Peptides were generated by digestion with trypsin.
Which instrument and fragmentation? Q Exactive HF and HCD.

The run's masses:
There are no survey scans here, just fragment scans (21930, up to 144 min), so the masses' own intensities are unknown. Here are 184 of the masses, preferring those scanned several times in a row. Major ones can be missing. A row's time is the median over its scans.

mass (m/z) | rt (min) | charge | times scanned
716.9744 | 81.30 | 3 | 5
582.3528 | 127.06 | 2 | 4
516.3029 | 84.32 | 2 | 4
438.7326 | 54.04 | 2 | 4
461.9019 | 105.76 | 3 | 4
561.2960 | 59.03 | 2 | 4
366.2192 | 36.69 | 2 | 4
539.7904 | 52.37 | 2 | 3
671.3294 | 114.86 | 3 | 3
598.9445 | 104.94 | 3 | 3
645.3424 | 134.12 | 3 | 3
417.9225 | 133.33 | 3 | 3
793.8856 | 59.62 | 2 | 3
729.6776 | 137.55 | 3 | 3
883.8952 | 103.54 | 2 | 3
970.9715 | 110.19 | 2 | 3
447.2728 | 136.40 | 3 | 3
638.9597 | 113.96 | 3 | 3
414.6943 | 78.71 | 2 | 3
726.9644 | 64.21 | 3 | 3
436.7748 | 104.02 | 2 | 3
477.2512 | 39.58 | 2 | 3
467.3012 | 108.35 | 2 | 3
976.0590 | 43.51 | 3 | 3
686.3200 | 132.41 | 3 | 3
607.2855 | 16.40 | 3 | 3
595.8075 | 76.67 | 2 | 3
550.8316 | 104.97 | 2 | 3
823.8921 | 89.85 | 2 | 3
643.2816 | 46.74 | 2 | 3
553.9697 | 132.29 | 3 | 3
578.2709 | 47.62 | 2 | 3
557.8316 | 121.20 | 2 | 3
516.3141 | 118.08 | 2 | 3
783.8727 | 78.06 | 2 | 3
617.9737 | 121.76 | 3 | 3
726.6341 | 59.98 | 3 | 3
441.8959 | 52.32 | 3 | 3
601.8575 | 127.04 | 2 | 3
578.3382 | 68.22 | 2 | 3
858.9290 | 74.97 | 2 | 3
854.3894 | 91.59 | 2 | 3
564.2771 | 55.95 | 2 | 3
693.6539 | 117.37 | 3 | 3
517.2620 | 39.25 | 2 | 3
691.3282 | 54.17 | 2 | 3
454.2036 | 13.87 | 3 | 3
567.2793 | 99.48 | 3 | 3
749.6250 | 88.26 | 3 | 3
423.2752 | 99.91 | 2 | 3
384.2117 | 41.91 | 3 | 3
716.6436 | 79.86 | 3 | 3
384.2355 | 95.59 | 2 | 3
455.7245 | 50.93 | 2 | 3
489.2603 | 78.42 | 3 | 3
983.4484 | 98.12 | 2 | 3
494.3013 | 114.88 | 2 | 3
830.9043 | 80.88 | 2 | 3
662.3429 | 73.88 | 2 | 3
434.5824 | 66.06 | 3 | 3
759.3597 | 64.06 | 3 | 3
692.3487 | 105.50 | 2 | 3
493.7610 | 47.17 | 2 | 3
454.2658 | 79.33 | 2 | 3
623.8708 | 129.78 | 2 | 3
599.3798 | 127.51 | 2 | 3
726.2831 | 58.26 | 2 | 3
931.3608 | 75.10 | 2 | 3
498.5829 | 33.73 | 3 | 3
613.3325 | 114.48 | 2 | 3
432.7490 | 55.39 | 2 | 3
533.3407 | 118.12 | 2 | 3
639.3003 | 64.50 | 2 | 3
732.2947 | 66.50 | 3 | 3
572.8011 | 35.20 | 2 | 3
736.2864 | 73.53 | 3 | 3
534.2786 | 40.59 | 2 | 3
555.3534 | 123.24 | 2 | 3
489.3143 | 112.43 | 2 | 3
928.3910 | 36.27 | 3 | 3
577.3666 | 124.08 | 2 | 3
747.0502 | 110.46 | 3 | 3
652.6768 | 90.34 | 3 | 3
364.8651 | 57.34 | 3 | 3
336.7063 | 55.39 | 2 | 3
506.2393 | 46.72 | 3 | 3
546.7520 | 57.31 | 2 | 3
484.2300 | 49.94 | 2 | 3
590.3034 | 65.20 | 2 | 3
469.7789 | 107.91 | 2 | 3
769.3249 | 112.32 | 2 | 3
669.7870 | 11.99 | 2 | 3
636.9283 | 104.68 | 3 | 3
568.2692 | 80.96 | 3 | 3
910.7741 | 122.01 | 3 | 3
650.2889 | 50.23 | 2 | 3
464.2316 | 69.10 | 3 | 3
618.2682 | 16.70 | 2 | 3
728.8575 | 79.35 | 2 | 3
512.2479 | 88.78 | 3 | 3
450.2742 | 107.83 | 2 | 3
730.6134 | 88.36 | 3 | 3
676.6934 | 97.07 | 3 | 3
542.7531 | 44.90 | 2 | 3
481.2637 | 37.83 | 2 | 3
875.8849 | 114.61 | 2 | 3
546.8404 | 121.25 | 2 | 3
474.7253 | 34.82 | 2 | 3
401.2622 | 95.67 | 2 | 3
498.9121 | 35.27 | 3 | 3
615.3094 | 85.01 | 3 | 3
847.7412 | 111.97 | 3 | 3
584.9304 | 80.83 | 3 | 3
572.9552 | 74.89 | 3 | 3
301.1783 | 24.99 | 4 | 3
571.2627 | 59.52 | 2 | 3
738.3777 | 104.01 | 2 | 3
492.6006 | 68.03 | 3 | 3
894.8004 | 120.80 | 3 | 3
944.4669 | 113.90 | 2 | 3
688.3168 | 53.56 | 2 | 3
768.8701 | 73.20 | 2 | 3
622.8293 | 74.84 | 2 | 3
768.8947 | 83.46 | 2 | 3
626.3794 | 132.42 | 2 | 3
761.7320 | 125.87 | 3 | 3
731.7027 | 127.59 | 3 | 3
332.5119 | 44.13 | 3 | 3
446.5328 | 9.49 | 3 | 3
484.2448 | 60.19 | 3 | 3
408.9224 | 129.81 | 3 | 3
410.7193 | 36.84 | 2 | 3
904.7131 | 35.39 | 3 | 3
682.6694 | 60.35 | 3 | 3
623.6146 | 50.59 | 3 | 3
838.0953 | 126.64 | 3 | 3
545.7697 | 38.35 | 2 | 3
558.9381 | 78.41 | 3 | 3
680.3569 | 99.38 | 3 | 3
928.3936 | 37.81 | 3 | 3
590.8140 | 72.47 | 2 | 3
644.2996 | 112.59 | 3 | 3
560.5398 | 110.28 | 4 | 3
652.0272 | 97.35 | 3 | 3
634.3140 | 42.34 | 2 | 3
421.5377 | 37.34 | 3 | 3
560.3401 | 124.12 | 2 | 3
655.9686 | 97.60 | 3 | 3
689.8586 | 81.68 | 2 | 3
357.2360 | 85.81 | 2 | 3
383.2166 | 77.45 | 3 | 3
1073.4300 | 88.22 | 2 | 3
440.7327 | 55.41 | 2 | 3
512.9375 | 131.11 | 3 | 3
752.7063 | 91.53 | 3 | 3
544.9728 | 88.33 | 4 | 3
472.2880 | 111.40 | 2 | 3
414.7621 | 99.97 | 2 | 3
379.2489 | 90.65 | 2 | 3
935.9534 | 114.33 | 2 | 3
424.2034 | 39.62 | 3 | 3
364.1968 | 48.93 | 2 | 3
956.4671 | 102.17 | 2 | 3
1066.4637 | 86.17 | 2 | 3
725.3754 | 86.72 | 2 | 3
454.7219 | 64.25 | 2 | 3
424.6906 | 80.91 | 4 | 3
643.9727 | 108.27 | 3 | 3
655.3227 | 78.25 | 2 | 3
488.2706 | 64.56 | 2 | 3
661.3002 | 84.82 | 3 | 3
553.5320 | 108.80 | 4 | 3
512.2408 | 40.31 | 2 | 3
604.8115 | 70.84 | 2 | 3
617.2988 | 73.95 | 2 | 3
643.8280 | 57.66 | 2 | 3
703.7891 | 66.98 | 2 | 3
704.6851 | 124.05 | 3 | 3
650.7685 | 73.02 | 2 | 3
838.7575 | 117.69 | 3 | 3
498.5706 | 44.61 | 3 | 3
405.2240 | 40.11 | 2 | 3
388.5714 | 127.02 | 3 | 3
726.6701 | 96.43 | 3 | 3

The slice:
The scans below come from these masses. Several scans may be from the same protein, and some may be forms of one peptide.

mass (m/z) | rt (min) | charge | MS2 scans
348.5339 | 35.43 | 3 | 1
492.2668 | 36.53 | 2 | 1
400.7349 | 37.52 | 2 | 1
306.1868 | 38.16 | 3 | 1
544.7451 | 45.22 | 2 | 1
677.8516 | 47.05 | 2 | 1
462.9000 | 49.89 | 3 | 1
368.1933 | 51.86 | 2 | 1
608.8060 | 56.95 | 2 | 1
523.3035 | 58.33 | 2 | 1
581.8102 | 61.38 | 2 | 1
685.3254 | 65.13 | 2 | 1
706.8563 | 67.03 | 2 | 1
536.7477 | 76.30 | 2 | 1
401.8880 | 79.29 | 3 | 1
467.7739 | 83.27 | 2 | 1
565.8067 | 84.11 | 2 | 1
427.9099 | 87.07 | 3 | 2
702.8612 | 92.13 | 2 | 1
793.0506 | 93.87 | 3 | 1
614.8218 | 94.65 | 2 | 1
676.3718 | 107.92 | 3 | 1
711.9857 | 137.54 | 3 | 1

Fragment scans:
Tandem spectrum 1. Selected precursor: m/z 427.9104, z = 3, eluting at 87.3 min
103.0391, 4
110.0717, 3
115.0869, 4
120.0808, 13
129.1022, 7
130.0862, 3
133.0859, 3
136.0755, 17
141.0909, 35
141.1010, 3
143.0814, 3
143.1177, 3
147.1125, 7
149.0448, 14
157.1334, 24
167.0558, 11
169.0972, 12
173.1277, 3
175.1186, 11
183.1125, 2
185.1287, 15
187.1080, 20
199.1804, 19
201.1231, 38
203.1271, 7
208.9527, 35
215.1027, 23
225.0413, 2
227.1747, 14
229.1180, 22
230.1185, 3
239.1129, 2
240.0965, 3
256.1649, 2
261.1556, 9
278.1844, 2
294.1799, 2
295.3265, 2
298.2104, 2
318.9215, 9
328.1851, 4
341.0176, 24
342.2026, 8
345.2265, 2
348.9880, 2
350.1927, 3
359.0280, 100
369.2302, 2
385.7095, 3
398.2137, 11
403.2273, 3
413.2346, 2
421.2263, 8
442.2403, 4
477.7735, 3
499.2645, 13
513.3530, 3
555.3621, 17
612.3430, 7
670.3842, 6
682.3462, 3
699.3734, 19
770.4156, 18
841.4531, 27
Proposed sequence: VDLLAASLTHNK
How sure: 99%
Peak assignments:
- y(1), 147.1125
- y(2), 261.1556
- y(3), 398.2137
- y(4), 499.2645
- y(5), 612.3430
- y(6), 699.3734
- y(6)(2+), 350.1927
- y(7), 770.4156
- y(7)(2+), 385.7095
- y(8), 841.4531
- y(8)(2+), 421.2263
- y(9)(2+), 477.7735
- b(2), 215.1027
- b(3), 328.1851
- b(7), 670.3842
- y(1)-18, 129.1022
- y(1)-17, 130.0862
- y(6)-17, 682.3462
- a(2), 187.1080
- LAA internal, 256.1649
- LLA internal, 298.2104
- DLL internal, 342.2026
- imm(H), 110.0717

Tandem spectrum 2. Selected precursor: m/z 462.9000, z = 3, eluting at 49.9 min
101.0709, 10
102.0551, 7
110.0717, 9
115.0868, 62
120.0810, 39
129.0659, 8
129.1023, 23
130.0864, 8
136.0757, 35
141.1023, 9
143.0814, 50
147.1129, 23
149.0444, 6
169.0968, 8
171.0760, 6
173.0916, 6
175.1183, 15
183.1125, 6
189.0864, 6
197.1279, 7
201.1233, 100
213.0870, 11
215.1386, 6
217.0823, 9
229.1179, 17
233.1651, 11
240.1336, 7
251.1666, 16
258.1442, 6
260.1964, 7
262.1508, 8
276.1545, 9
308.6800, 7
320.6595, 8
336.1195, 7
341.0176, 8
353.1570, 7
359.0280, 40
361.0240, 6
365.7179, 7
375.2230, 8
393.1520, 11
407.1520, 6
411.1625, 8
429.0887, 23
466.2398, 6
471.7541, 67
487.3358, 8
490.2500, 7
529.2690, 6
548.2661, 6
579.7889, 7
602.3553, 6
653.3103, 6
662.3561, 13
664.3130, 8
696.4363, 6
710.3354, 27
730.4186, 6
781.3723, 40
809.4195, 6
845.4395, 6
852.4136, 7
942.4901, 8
Proposed sequence: DLTDPDQDALRK
How sure: 99%
Peak assignments:
- y(1), 147.1129
- y(4), 487.3358
- y(5), 602.3553
- y(6), 730.4186
- y(6)(2+), 365.7179
- y(7), 845.4395
- y(8), 942.4901
- y(8)(2+), 471.7541
- y(9)(2+), 529.2690
- y(10)(2+), 579.7889
- b(2), 229.1179
- y(1)-18, 129.1023
- y(1)-17, 130.0864
- a(2), 201.1233
- imm(Q), 101.0709

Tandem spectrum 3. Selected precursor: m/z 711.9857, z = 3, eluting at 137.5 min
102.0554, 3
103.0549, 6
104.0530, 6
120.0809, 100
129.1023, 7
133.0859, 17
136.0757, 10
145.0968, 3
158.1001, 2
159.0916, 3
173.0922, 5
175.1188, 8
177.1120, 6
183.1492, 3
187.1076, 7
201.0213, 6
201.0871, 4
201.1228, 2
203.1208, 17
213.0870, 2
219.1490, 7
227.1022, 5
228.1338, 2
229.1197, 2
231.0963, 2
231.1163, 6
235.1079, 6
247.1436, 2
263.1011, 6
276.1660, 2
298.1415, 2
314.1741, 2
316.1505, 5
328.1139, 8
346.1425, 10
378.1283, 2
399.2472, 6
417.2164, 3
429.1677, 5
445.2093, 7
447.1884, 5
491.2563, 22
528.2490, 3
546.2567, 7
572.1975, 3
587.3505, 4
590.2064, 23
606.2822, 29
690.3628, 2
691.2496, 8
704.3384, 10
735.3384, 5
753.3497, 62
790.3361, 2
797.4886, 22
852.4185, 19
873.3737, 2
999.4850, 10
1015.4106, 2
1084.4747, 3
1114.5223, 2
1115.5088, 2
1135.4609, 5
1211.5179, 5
Proposed sequence: MVDVTPDDFDFVFDTNTR
How sure: 99%
Peak assignments:
- y(1), 175.1188
- y(2), 276.1660
- y(4), 491.2563
- y(5), 606.2822
- y(6), 753.3497
- y(7), 852.4185
- y(8), 999.4850
- y(9), 1114.5223
- b(2), 231.1163
- b(3), 346.1425
- b(4), 445.2093
- b(5), 546.2567
- b(8), 873.3737
- b(10), 1135.4609
- y(6)-18, 735.3384
- b(5)-18, 528.2490
- a(2), 203.1208
- a(4), 417.2164
- VT internal, 201.1228
- PD internal, 213.0870
- FV-28 internal, 219.1490
- DF-28 internal, 235.1079
- FV internal, 247.1436
- DF internal, 263.1011
- DVT-18 internal, 298.1415
- DVT internal, 316.1505
- PDD internal, 328.1139
- DDF internal, 378.1283
- PDDFD internal, 590.2064
- imm(M), 104.0530
- imm(F), 120.0809

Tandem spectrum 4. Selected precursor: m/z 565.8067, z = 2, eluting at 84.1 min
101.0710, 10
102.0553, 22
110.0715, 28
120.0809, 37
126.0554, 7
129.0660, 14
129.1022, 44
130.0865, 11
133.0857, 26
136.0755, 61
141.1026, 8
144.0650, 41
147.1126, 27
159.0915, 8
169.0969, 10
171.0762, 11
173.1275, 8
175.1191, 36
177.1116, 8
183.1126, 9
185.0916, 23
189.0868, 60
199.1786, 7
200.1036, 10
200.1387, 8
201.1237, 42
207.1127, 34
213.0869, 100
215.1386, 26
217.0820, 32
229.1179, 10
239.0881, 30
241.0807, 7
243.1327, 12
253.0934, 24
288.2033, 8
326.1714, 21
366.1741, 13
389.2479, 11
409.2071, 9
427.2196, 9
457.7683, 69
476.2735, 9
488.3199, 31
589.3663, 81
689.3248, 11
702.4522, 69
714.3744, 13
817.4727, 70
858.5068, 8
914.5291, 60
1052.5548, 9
Proposed sequence: DTPDLTVTLR
How sure: 99%
Peak assignments:
- y(1), 175.1191
- y(2), 288.2033
- y(3), 389.2479
- y(4), 488.3199
- y(5), 589.3663
- y(6), 702.4522
- y(7), 817.4727
- y(8), 914.5291
- y(8)(2+), 457.7683
- b(2), 217.0820
- a(2), 189.0868
- PDL internal, 326.1714
- TPDL internal, 427.2196

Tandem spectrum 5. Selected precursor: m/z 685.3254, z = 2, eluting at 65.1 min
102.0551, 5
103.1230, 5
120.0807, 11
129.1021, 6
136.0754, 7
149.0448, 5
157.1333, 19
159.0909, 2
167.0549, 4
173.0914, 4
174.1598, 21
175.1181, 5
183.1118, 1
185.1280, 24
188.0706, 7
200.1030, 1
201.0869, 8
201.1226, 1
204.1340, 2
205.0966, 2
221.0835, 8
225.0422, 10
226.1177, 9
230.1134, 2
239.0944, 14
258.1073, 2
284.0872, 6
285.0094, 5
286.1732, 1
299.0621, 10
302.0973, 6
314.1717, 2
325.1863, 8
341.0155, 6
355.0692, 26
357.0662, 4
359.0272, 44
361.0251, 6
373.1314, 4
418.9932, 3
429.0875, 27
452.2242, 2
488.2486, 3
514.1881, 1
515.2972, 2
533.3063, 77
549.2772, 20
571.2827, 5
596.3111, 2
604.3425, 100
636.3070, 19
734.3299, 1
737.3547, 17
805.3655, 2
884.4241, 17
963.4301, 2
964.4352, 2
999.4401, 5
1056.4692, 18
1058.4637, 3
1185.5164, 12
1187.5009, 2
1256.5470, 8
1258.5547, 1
Proposed sequence: no peptide assigned

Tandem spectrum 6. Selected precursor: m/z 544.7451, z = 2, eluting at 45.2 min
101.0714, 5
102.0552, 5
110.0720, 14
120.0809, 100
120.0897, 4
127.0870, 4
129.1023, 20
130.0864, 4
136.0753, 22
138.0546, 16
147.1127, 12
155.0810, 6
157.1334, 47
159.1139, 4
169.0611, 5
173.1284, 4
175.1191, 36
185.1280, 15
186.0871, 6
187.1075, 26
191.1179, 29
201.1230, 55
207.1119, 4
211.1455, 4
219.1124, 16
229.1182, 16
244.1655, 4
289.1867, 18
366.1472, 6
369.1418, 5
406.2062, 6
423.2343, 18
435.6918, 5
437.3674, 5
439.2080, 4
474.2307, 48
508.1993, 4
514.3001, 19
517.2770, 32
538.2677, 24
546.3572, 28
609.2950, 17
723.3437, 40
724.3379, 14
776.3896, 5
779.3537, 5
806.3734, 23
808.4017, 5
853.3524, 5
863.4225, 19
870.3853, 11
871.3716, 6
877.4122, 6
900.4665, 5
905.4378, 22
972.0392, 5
Proposed sequence: FAM[Oxidation]NADTFR
How sure: 99%
Peak assignments:
- y(1), 175.1191
- y(3), 423.2343
- y(4), 538.2677
- y(5), 609.2950
- y(6), 723.3437
- y(7), 870.3853
- y(7)(2+), 435.6918
- b(2), 219.1124
- b(3), 366.1472
- y(3)-17, 406.2062
- y(7)-64, 806.3734
- y(7)-17, 853.3524
- y(8)-64, 877.4122
- a(2), 191.1179
- imm(F), 120.0809

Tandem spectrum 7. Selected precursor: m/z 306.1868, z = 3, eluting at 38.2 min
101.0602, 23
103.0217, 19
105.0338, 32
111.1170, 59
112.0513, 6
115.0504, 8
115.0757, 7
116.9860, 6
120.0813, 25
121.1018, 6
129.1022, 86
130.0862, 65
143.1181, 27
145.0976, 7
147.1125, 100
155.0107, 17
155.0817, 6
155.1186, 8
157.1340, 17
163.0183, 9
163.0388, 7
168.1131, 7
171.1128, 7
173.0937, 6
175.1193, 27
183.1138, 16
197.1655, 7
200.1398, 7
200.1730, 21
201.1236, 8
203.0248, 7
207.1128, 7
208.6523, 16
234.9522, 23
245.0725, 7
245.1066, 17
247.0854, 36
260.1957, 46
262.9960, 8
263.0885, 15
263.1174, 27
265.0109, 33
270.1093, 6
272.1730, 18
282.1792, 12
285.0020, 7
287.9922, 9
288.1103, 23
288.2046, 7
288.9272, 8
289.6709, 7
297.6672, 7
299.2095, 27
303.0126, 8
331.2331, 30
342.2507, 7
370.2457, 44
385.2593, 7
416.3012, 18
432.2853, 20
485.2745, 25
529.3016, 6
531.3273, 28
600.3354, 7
Proposed sequence: KGLADTALK
How sure: 99%
Peak assignments:
- y(1), 147.1125
- y(2), 260.1957
- y(3), 331.2331
- y(4), 432.2853
- b(3), 299.2095
- b(4), 370.2457
- b(5), 485.2745
- y(1)-18, 129.1022
- y(1)-17, 130.0862
- y(5)-18, 529.3016
- y(6)-18, 600.3354
- b(2)-18, 168.1131
- b(3)-17, 282.1792
- a(4), 342.2507

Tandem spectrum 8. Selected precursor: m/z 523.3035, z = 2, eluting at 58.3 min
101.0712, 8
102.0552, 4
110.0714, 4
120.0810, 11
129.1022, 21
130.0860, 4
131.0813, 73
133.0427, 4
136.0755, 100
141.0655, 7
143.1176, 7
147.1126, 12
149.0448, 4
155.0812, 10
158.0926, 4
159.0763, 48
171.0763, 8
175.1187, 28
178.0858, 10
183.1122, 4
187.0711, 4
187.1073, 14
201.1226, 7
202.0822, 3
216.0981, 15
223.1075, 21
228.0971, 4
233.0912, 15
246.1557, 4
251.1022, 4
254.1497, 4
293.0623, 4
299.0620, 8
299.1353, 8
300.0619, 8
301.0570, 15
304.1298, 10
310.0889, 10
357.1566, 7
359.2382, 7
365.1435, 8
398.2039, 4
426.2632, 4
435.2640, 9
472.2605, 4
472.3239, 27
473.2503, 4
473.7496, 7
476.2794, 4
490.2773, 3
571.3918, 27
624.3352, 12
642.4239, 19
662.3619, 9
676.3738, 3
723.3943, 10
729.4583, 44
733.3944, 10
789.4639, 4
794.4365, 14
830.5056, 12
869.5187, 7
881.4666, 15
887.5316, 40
Proposed sequence: SAGTSAVLLAR
How sure: 99%
Peak assignments:
- y(1), 175.1187
- y(2), 246.1557
- y(3), 359.2382
- y(4), 472.3239
- y(5), 571.3918
- y(6), 642.4239
- y(7), 729.4583
- y(8), 830.5056
- y(9), 887.5316
- b(2), 159.0763
- b(3), 216.0981
- y(1)-17, 158.0926
- y(9)-18, 869.5187
- y(9)-18(2+), 435.2640
- b(2)-18, 141.0655
- b(4)-18, 299.1353
- a(2), 131.0813

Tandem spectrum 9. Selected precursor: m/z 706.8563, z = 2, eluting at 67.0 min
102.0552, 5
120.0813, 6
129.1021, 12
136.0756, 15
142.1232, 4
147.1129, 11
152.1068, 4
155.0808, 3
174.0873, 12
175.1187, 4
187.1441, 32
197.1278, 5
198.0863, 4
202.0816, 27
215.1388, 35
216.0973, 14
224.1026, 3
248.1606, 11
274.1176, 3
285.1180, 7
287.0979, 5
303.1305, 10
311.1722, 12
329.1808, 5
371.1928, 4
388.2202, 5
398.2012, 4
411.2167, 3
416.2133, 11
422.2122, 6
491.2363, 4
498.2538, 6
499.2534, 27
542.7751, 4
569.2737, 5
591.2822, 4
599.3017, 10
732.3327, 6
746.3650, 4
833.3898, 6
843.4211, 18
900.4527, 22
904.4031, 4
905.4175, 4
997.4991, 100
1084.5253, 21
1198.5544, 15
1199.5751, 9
Proposed sequence: LTNSPGPFTSYTK
How sure: 99%
Peak assignments:
- y(1), 147.1129
- y(2), 248.1606
- y(3), 411.2167
- y(4), 498.2538
- y(5), 599.3017
- y(6), 746.3650
- y(7), 843.4211
- y(7)(2+), 422.2122
- y(8), 900.4527
- y(9), 997.4991
- y(9)(2+), 499.2534
- y(10), 1084.5253
- y(10)(2+), 542.7751
- y(11), 1198.5544
- b(2), 215.1388
- b(3), 329.1808
- b(4), 416.2133
- y(1)-18, 129.1021
- y(11)-17(2+), 591.2822
- b(2)-18, 197.1278
- b(3)-18, 311.1722
- b(4)-18, 398.2012
- a(2), 187.1441
- a(4), 388.2202
- PG internal, 155.0808
- NS-28 internal, 174.0873
- TN-18 internal, 198.0863
- NS internal, 202.0816
- TN internal, 216.0973
- TNS-18 internal, 285.1180
- TNS internal, 303.1305
- imm(F), 120.0813
- imm(Y), 136.0756

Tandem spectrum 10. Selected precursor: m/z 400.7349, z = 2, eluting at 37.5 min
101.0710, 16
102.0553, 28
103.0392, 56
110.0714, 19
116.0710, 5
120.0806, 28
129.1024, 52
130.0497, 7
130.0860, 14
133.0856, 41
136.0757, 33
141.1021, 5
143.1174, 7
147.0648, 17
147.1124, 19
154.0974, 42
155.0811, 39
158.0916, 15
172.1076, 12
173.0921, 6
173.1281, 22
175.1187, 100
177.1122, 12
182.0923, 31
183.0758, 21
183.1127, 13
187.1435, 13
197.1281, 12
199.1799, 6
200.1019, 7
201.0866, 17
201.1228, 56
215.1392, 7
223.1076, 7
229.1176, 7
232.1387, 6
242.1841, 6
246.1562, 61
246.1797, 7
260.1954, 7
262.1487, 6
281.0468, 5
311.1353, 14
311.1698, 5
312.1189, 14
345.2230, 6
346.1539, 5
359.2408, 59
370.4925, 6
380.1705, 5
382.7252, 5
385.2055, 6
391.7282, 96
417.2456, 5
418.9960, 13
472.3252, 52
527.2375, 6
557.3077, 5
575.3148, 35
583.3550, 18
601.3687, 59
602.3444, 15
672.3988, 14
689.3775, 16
Proposed sequence: QAELLAR
How sure: 98%
Peak assignments:
- y(1), 175.1187
- y(2), 246.1562
- y(3), 359.2408
- y(4), 472.3252
- y(5), 601.3687
- y(6), 672.3988
- b(2), 200.1019
- y(1)-17, 158.0916
- y(5)-18, 583.3550
- b(2)-18, 182.0923
- b(2)-17, 183.0758
- b(3)-18, 311.1353
- b(3)-17, 312.1189
- a(1), 101.0710
- a(2), 172.1076
- precursor-18(2+), 391.7282
- AE-28 internal, 173.0921
- AE internal, 201.0866
- imm(E), 102.0553

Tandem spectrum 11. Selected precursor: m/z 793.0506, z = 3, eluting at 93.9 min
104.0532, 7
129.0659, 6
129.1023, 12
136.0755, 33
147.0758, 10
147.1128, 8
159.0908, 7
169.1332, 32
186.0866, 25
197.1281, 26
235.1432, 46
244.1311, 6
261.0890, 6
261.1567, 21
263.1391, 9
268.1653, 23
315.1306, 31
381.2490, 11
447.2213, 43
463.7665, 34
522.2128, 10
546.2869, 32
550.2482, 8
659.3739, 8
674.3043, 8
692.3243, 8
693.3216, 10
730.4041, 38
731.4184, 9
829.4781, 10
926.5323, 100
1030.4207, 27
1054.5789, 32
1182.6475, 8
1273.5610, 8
Proposed sequence: VYTDAAAMEQDGAGAPVAIVGENK
How sure: 99%
Peak assignments:
- y(1), 147.1128
- y(2), 261.1567
- y(4), 447.2213
- y(5), 546.2869
- y(6), 659.3739
- y(7), 730.4041
- y(8), 829.4781
- y(9), 926.5323
- y(9)(2+), 463.7665
- y(11), 1054.5789
- y(13), 1182.6475
- b(2), 263.1391
- b(5), 550.2482
- b(7), 692.3243
- y(1)-18, 129.1023
- y(2)-17, 244.1311
- b(7)-18, 674.3043
- a(2), 235.1432
- GA internal, 129.0659
- PV-28 internal, 169.1332
- GAG internal, 186.0866
- PV internal, 197.1281
- ME internal, 261.0890
- APV internal, 268.1653
- PVAI internal, 381.2490
- imm(M), 104.0532
- imm(Y), 136.0755

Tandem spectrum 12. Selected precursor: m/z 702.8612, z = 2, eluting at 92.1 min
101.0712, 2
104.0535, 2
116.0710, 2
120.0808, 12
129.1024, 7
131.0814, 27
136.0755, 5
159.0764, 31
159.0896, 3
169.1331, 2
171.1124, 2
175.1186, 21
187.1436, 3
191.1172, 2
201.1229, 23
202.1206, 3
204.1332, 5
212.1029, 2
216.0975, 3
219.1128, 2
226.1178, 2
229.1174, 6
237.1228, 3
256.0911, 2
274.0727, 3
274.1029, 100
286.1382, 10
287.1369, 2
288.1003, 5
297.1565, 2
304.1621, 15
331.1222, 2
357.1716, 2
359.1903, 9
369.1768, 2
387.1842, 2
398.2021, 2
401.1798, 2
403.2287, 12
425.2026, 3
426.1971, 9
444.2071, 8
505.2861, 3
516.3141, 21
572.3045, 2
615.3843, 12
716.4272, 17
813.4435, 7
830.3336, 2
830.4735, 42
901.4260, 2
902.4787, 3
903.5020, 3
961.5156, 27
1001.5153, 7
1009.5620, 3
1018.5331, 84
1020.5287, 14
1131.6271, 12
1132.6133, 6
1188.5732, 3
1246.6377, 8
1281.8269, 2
Proposed sequence: SADLGMNTVLVER
How sure: 99%
Peak assignments:
- y(1), 175.1186
- y(2), 304.1621
- y(3), 403.2287
- y(4), 516.3141
- y(5), 615.3843
- y(6), 716.4272
- y(7), 830.4735
- y(8), 961.5156
- y(9), 1018.5331
- y(10), 1131.6271
- y(11), 1246.6377
- b(2), 159.0764
- b(3), 274.1029
- b(4), 387.1842
- b(5), 444.2071
- y(2)-17, 287.1369
- y(7)-17, 813.4435
- y(9)-17, 1001.5153
- b(3)-18, 256.0911
- b(4)-18, 369.1768
- b(5)-18, 426.1971
- a(2), 131.0814
- a(4), 359.1903
- LG internal, 171.1124
- TV internal, 201.1229
- NT internal, 216.0975
- DL internal, 229.1174
- DLG internal, 286.1382
- imm(M), 104.0535

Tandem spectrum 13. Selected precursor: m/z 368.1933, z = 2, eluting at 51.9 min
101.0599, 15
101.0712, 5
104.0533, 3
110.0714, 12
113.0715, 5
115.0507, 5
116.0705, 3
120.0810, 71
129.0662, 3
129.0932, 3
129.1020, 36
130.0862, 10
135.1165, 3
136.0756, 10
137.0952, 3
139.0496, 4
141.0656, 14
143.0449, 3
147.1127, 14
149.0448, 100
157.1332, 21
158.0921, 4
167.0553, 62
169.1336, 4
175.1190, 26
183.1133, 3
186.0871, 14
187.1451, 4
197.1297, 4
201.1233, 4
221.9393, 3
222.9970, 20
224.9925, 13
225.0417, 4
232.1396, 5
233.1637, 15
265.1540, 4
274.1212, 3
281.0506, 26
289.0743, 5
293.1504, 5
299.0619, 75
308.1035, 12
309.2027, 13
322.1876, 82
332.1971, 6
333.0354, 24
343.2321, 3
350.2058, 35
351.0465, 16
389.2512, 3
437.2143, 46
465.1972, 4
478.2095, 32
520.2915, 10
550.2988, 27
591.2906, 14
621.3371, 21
Proposed sequence: GGALDFR
How sure: 98%
Peak assignments:
- y(1), 175.1190
- y(2), 322.1876
- y(3), 437.2143
- y(4), 550.2988
- y(5), 621.3371
- b(2), 115.0507
- b(3), 186.0871
- a(3), 158.0921
- imm(F), 120.0810

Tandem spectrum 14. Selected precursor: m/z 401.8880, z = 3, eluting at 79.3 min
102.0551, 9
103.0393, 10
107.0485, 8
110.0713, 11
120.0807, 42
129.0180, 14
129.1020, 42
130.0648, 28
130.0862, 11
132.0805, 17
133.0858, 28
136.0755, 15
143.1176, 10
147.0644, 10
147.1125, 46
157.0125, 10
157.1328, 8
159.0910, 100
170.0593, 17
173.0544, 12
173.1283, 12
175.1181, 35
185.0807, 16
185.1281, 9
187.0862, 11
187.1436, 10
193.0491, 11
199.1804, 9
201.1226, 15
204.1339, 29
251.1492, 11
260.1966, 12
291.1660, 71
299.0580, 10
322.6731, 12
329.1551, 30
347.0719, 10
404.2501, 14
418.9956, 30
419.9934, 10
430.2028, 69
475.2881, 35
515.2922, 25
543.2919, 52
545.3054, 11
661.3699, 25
Proposed sequence: RGDTLWAISGK
How sure: 99%
Peak assignments:
- y(1), 147.1125
- y(2), 204.1339
- y(3), 291.1660
- y(4), 404.2501
- y(5), 475.2881
- y(6), 661.3699
- b(3), 329.1551
- b(4), 430.2028
- b(5), 543.2919
- y(1)-18, 129.1020
- y(1)-17, 130.0862
- y(6)-17(2+), 322.6731
- a(5), 515.2922
- AI-28 internal, 157.1328
- GD internal, 173.0544
- IS-28 internal, 173.1283
- AI internal, 185.1281
- IS internal, 201.1226
- imm(W), 159.0910

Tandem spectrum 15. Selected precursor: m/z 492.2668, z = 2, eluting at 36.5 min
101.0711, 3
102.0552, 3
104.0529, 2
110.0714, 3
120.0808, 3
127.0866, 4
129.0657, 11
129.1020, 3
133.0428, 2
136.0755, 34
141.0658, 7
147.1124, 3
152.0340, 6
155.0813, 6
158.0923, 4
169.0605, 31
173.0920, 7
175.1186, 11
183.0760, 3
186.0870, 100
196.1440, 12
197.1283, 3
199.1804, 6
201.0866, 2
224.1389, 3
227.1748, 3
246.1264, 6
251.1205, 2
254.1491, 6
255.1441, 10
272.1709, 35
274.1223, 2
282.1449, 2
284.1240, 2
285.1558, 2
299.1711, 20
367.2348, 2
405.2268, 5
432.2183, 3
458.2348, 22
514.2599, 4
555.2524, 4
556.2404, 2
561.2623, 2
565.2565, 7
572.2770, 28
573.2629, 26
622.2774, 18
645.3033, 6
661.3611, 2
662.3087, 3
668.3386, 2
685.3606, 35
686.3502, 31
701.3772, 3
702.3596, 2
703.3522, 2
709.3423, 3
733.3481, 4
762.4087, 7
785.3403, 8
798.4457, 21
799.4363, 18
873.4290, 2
Proposed sequence: GQILNGEPR
How sure: 99%
Peak assignments:
- y(1), 175.1186
- y(2), 272.1709
- y(4), 458.2348
- y(5), 572.2770
- y(6), 685.3606
- y(7), 798.4457
- b(2), 186.0870
- b(3), 299.1711
- y(2)-17, 255.1441
- y(5)-17, 555.2524
- y(6)-17, 668.3386
- b(2)-17, 169.0605
- b(3)-17, 282.1449
- a(2), 158.0923
- IL-28 internal, 199.1804
- IL internal, 227.1748
- GEP internal, 284.1240
- LNG internal, 285.1558
- imm(Q), 101.0711
- imm(E), 102.0552

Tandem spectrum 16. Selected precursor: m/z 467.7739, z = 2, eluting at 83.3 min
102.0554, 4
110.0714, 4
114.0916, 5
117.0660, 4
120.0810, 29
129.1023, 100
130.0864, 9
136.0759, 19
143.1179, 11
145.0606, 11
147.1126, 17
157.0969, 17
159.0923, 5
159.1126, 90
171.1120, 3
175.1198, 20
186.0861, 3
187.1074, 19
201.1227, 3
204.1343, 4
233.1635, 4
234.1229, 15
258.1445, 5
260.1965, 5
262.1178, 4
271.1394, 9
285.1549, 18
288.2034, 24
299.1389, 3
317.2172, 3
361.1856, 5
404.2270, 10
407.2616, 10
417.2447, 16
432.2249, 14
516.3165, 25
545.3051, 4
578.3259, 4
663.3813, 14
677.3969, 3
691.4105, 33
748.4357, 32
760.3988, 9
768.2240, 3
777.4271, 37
Proposed sequence: SVAVNFLGK
How sure: 80%
Alternative assignments: something else, 20%
Peak assignments:
- y(1), 147.1126
- y(2), 204.1343
- y(3), 317.2172
- y(5), 578.3259
- y(6), 677.3969
- y(7), 748.4357
- b(2), 187.1074
- b(3), 258.1445
- y(1)-18, 129.1023
- y(1)-17, 130.0864
- a(2), 159.1126
- AVN internal, 285.1549
- VNF internal, 361.1856
- AVNF internal, 432.2249
- imm(F), 120.0810
Probable second peptide in the scan: GVNFVELR (2+, m/z 467.26): b(2) 157.0969, y(1) 175.1198, b(3) 271.1394, y(2) 288.2034, y(3) 417.2447, y(4) 516.3165, y(5) 663.3813, y(6) 777.4271

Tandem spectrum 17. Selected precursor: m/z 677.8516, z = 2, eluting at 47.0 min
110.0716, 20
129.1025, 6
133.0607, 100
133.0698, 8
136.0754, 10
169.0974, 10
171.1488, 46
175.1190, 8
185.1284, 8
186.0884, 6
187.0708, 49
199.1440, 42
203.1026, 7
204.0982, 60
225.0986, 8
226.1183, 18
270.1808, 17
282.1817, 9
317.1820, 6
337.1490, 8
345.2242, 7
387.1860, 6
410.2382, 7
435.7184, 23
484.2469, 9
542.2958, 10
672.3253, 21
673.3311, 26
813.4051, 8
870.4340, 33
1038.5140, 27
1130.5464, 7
Proposed sequence: VVATDAQQGPALAN
How sure: 99%
Peak assignments:
- y(1), 133.0607
- y(2), 204.0982
- y(3), 317.1820
- y(6), 542.2958
- b(2), 199.1440
- b(3), 270.1808
- b(8), 813.4051
- b(9), 870.4340
- b(11), 1038.5140
- y(2)-18, 186.0884
- y(2)-17, 187.0708
- a(2), 171.1488
- PA internal, 169.0974
- AL internal, 185.1284
- GPA internal, 226.1183
- PAL internal, 282.1817
- VATD internal, 387.1860

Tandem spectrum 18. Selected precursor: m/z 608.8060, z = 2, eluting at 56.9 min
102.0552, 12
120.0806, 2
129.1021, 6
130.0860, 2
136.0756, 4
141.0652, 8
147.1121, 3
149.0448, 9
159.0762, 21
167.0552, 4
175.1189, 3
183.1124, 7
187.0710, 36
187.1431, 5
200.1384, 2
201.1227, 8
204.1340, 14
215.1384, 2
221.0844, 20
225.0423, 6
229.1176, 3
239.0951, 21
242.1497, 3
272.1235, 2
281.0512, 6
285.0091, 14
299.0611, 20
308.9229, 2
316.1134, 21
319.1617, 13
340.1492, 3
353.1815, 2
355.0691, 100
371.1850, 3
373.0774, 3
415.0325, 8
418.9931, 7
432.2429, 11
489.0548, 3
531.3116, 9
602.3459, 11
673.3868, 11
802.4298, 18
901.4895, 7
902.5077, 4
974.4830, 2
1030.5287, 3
Proposed sequence: GEEVEAAVIDGK
How sure: 99%
Peak assignments:
- y(1), 147.1121
- y(2), 204.1340
- y(3), 319.1617
- y(4), 432.2429
- y(5), 531.3116
- y(6), 602.3459
- y(7), 673.3868
- y(8), 802.4298
- y(9), 901.4895
- y(10), 1030.5287
- b(2), 187.0710
- b(3), 316.1134
- y(1)-18, 129.1021
- y(1)-17, 130.0860
- a(2), 159.0762
- AAV internal, 242.1497
- EAA internal, 272.1235
- imm(E), 102.0552

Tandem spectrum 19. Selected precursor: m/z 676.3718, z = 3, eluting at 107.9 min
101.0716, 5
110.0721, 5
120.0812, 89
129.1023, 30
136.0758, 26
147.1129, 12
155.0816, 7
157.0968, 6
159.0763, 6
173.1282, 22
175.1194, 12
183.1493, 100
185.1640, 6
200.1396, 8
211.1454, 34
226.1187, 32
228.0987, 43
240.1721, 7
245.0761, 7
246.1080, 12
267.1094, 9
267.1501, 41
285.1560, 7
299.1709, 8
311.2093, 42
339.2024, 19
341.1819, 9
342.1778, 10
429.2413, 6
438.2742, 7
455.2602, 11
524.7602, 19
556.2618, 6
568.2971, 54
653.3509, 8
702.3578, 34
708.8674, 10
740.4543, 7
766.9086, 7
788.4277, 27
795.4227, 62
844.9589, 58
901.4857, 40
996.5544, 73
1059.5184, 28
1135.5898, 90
Proposed sequence: AGPIVGVQGLPHGGQ[Deamidated]GLALER
How sure: 80%
Alternative assignments: something else, 20%
Peak assignments:
- y(1), 175.1194
- y(9), 901.4857
- y(11), 1135.5898
- y(11)(2+), 568.2971
- y(13)(2+), 653.3509
- y(15)(2+), 766.9086
- y(16)(2+), 795.4227
- y(17)(2+), 844.9589
- b(3), 226.1187
- b(4), 339.2024
- b(5), 438.2742
- y(14)-17(2+), 708.8674
- a(2), 101.0716
- a(4), 311.2093
- GVQ internal, 285.1560
- QGL internal, 299.1709
- GVQG internal, 342.1778
- imm(H), 110.0721

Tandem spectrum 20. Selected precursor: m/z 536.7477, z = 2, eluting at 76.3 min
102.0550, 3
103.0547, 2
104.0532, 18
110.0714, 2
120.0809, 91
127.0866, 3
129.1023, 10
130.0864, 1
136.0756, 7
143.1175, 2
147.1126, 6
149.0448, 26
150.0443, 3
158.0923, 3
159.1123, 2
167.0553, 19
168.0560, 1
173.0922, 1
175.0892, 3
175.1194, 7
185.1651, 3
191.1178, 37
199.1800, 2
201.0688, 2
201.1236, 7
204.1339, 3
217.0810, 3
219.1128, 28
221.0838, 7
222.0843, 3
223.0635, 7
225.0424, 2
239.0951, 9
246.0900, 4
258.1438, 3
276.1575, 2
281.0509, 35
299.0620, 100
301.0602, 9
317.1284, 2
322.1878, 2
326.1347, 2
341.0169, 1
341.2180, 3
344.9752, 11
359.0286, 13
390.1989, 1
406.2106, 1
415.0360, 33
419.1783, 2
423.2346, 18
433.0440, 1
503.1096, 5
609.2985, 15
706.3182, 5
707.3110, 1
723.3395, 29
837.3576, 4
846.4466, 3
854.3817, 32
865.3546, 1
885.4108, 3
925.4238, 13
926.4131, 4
Against scan 6, this peptide measures about 15.99 Da lighter. The peaks in common include scan 6's b(2), y(1), y(3), y(5) and y(6). Moved by the same mass: that scan's y(7) to 854.3817.
Proposed sequence: FAMNADTFR
How sure: 99%
Peak assignments:
- y(1), 175.1194
- y(2), 322.1878
- y(3), 423.2346
- y(5), 609.2985
- y(6), 723.3395
- y(7), 854.3817
- y(8), 925.4238
- b(2), 219.1128
- y(1)-17, 158.0923
- y(3)-17, 406.2106
- y(6)-17, 706.3182
- y(7)-17, 837.3576
- y(7)-17(2+), 419.1783
- a(2), 191.1178
- DT internal, 217.0810
- MN internal, 246.0900
- AMN internal, 317.1284
- imm(M), 104.0532
- imm(F), 120.0809

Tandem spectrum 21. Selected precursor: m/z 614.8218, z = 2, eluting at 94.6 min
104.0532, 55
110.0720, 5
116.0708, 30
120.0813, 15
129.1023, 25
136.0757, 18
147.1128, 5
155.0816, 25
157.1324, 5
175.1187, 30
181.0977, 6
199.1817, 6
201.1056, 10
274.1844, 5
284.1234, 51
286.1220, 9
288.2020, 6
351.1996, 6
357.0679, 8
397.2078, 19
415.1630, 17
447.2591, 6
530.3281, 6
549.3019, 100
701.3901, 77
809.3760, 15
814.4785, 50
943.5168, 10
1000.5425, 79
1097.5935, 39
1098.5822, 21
Proposed sequence: MPGELGNELLR
How sure: 99%
Peak assignments:
- y(1), 175.1187
- y(2), 288.2020
- y(4), 530.3281
- y(6), 701.3901
- y(6)(2+), 351.1996
- y(7), 814.4785
- y(8), 943.5168
- y(9), 1000.5425
- y(10), 1097.5935
- y(10)(2+), 549.3019
- b(3), 286.1220
- b(4), 415.1630
- a(2), 201.1056
- PG internal, 155.0816
- PGE internal, 284.1234
- PGEL internal, 397.2078
- imm(M), 104.0532

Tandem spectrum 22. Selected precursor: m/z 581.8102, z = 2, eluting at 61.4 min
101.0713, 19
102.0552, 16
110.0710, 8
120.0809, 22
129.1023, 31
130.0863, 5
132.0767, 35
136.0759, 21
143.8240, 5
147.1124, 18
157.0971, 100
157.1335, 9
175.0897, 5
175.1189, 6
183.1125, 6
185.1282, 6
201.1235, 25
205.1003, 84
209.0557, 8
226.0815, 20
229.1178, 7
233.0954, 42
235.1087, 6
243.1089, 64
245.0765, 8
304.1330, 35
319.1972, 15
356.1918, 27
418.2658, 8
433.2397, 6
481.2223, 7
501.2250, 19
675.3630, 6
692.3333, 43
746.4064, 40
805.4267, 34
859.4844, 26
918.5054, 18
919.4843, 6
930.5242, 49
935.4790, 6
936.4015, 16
Proposed sequence: TMALAQEVATK
How sure: 99%
Peak assignments:
- y(1), 147.1124
- y(3), 319.1972
- y(4), 418.2658
- y(6), 675.3630
- y(7), 746.4064
- y(8), 859.4844
- y(9), 930.5242
- b(2), 233.0954
- b(3), 304.1330
- y(1)-18, 129.1023
- y(1)-17, 130.0863
- a(2), 205.1003
- imm(Q), 101.0713
- imm(E), 102.0552

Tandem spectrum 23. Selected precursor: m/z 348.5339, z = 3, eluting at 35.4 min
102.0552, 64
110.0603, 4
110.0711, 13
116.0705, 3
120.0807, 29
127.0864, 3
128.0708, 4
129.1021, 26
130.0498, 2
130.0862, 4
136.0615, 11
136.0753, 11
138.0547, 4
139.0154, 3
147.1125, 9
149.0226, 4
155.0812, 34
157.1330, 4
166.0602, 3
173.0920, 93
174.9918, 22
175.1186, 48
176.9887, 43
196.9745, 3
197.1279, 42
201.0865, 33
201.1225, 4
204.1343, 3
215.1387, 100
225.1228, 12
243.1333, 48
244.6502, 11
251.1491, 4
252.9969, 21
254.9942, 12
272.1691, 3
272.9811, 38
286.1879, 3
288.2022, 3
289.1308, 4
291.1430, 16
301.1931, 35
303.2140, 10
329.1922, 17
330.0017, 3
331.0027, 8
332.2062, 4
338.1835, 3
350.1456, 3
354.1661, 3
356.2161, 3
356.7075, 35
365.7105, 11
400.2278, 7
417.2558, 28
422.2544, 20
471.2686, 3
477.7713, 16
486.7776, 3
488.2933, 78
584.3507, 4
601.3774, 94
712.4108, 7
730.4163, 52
Proposed sequence: AELELANKR
How sure: 99%
Peak assignments:
- y(1), 175.1186
- y(2), 303.2140
- y(3), 417.2558
- y(4), 488.2933
- y(4)(2+), 244.6502
- y(5), 601.3774
- y(5)(2+), 301.1931
- y(6), 730.4163
- y(6)(2+), 365.7105
- y(7)(2+), 422.2544
- y(8)(2+), 486.7776
- b(2), 201.0865
- y(2)-17, 286.1879
- y(3)-17, 400.2278
- y(4)-17, 471.2686
- y(5)-17, 584.3507
- y(6)-18, 712.4108
- y(6)-18(2+), 356.7075
- y(8)-18(2+), 477.7713
- a(2), 173.0920
- EL-28 internal, 215.1387
- EL-18 internal, 225.1228
- EL internal, 243.1333
- LEL internal, 356.2161
- imm(E), 102.0552

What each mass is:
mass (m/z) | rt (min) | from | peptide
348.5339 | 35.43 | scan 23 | AELELANKR
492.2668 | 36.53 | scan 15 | GQILNGEPR
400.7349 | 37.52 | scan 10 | QAELLAR
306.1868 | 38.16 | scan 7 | KGLADTALK
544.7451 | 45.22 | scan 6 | FAM[Oxidation]NADTFR
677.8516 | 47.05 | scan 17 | VVATDAQQGPALAN
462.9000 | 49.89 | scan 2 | DLTDPDQDALRK
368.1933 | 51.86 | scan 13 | GGALDFR
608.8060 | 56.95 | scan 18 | GEEVEAAVIDGK
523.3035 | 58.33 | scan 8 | SAGTSAVLLAR
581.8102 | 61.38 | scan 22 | TMALAQEVATK
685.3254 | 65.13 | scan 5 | unassigned
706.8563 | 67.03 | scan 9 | LTNSPGPFTSYTK
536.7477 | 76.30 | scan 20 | FAMNADTFR
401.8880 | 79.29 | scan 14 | RGDTLWAISGK
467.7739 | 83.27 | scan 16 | SVAVNFLGK (uncertain)
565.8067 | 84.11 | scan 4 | DTPDLTVTLR
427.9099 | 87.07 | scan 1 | VDLLAASLTHNK
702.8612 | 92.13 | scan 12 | SADLGMNTVLVER
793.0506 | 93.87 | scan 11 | VYTDAAAMEQDGAGAPVAIVGENK
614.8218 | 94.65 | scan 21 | MPGELGNELLR
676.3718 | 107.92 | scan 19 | AGPIVGVQGLPHGGQ[Deamidated]GLALER (uncertain)
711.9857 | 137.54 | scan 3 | MVDVTPDDFDFVFDTNTR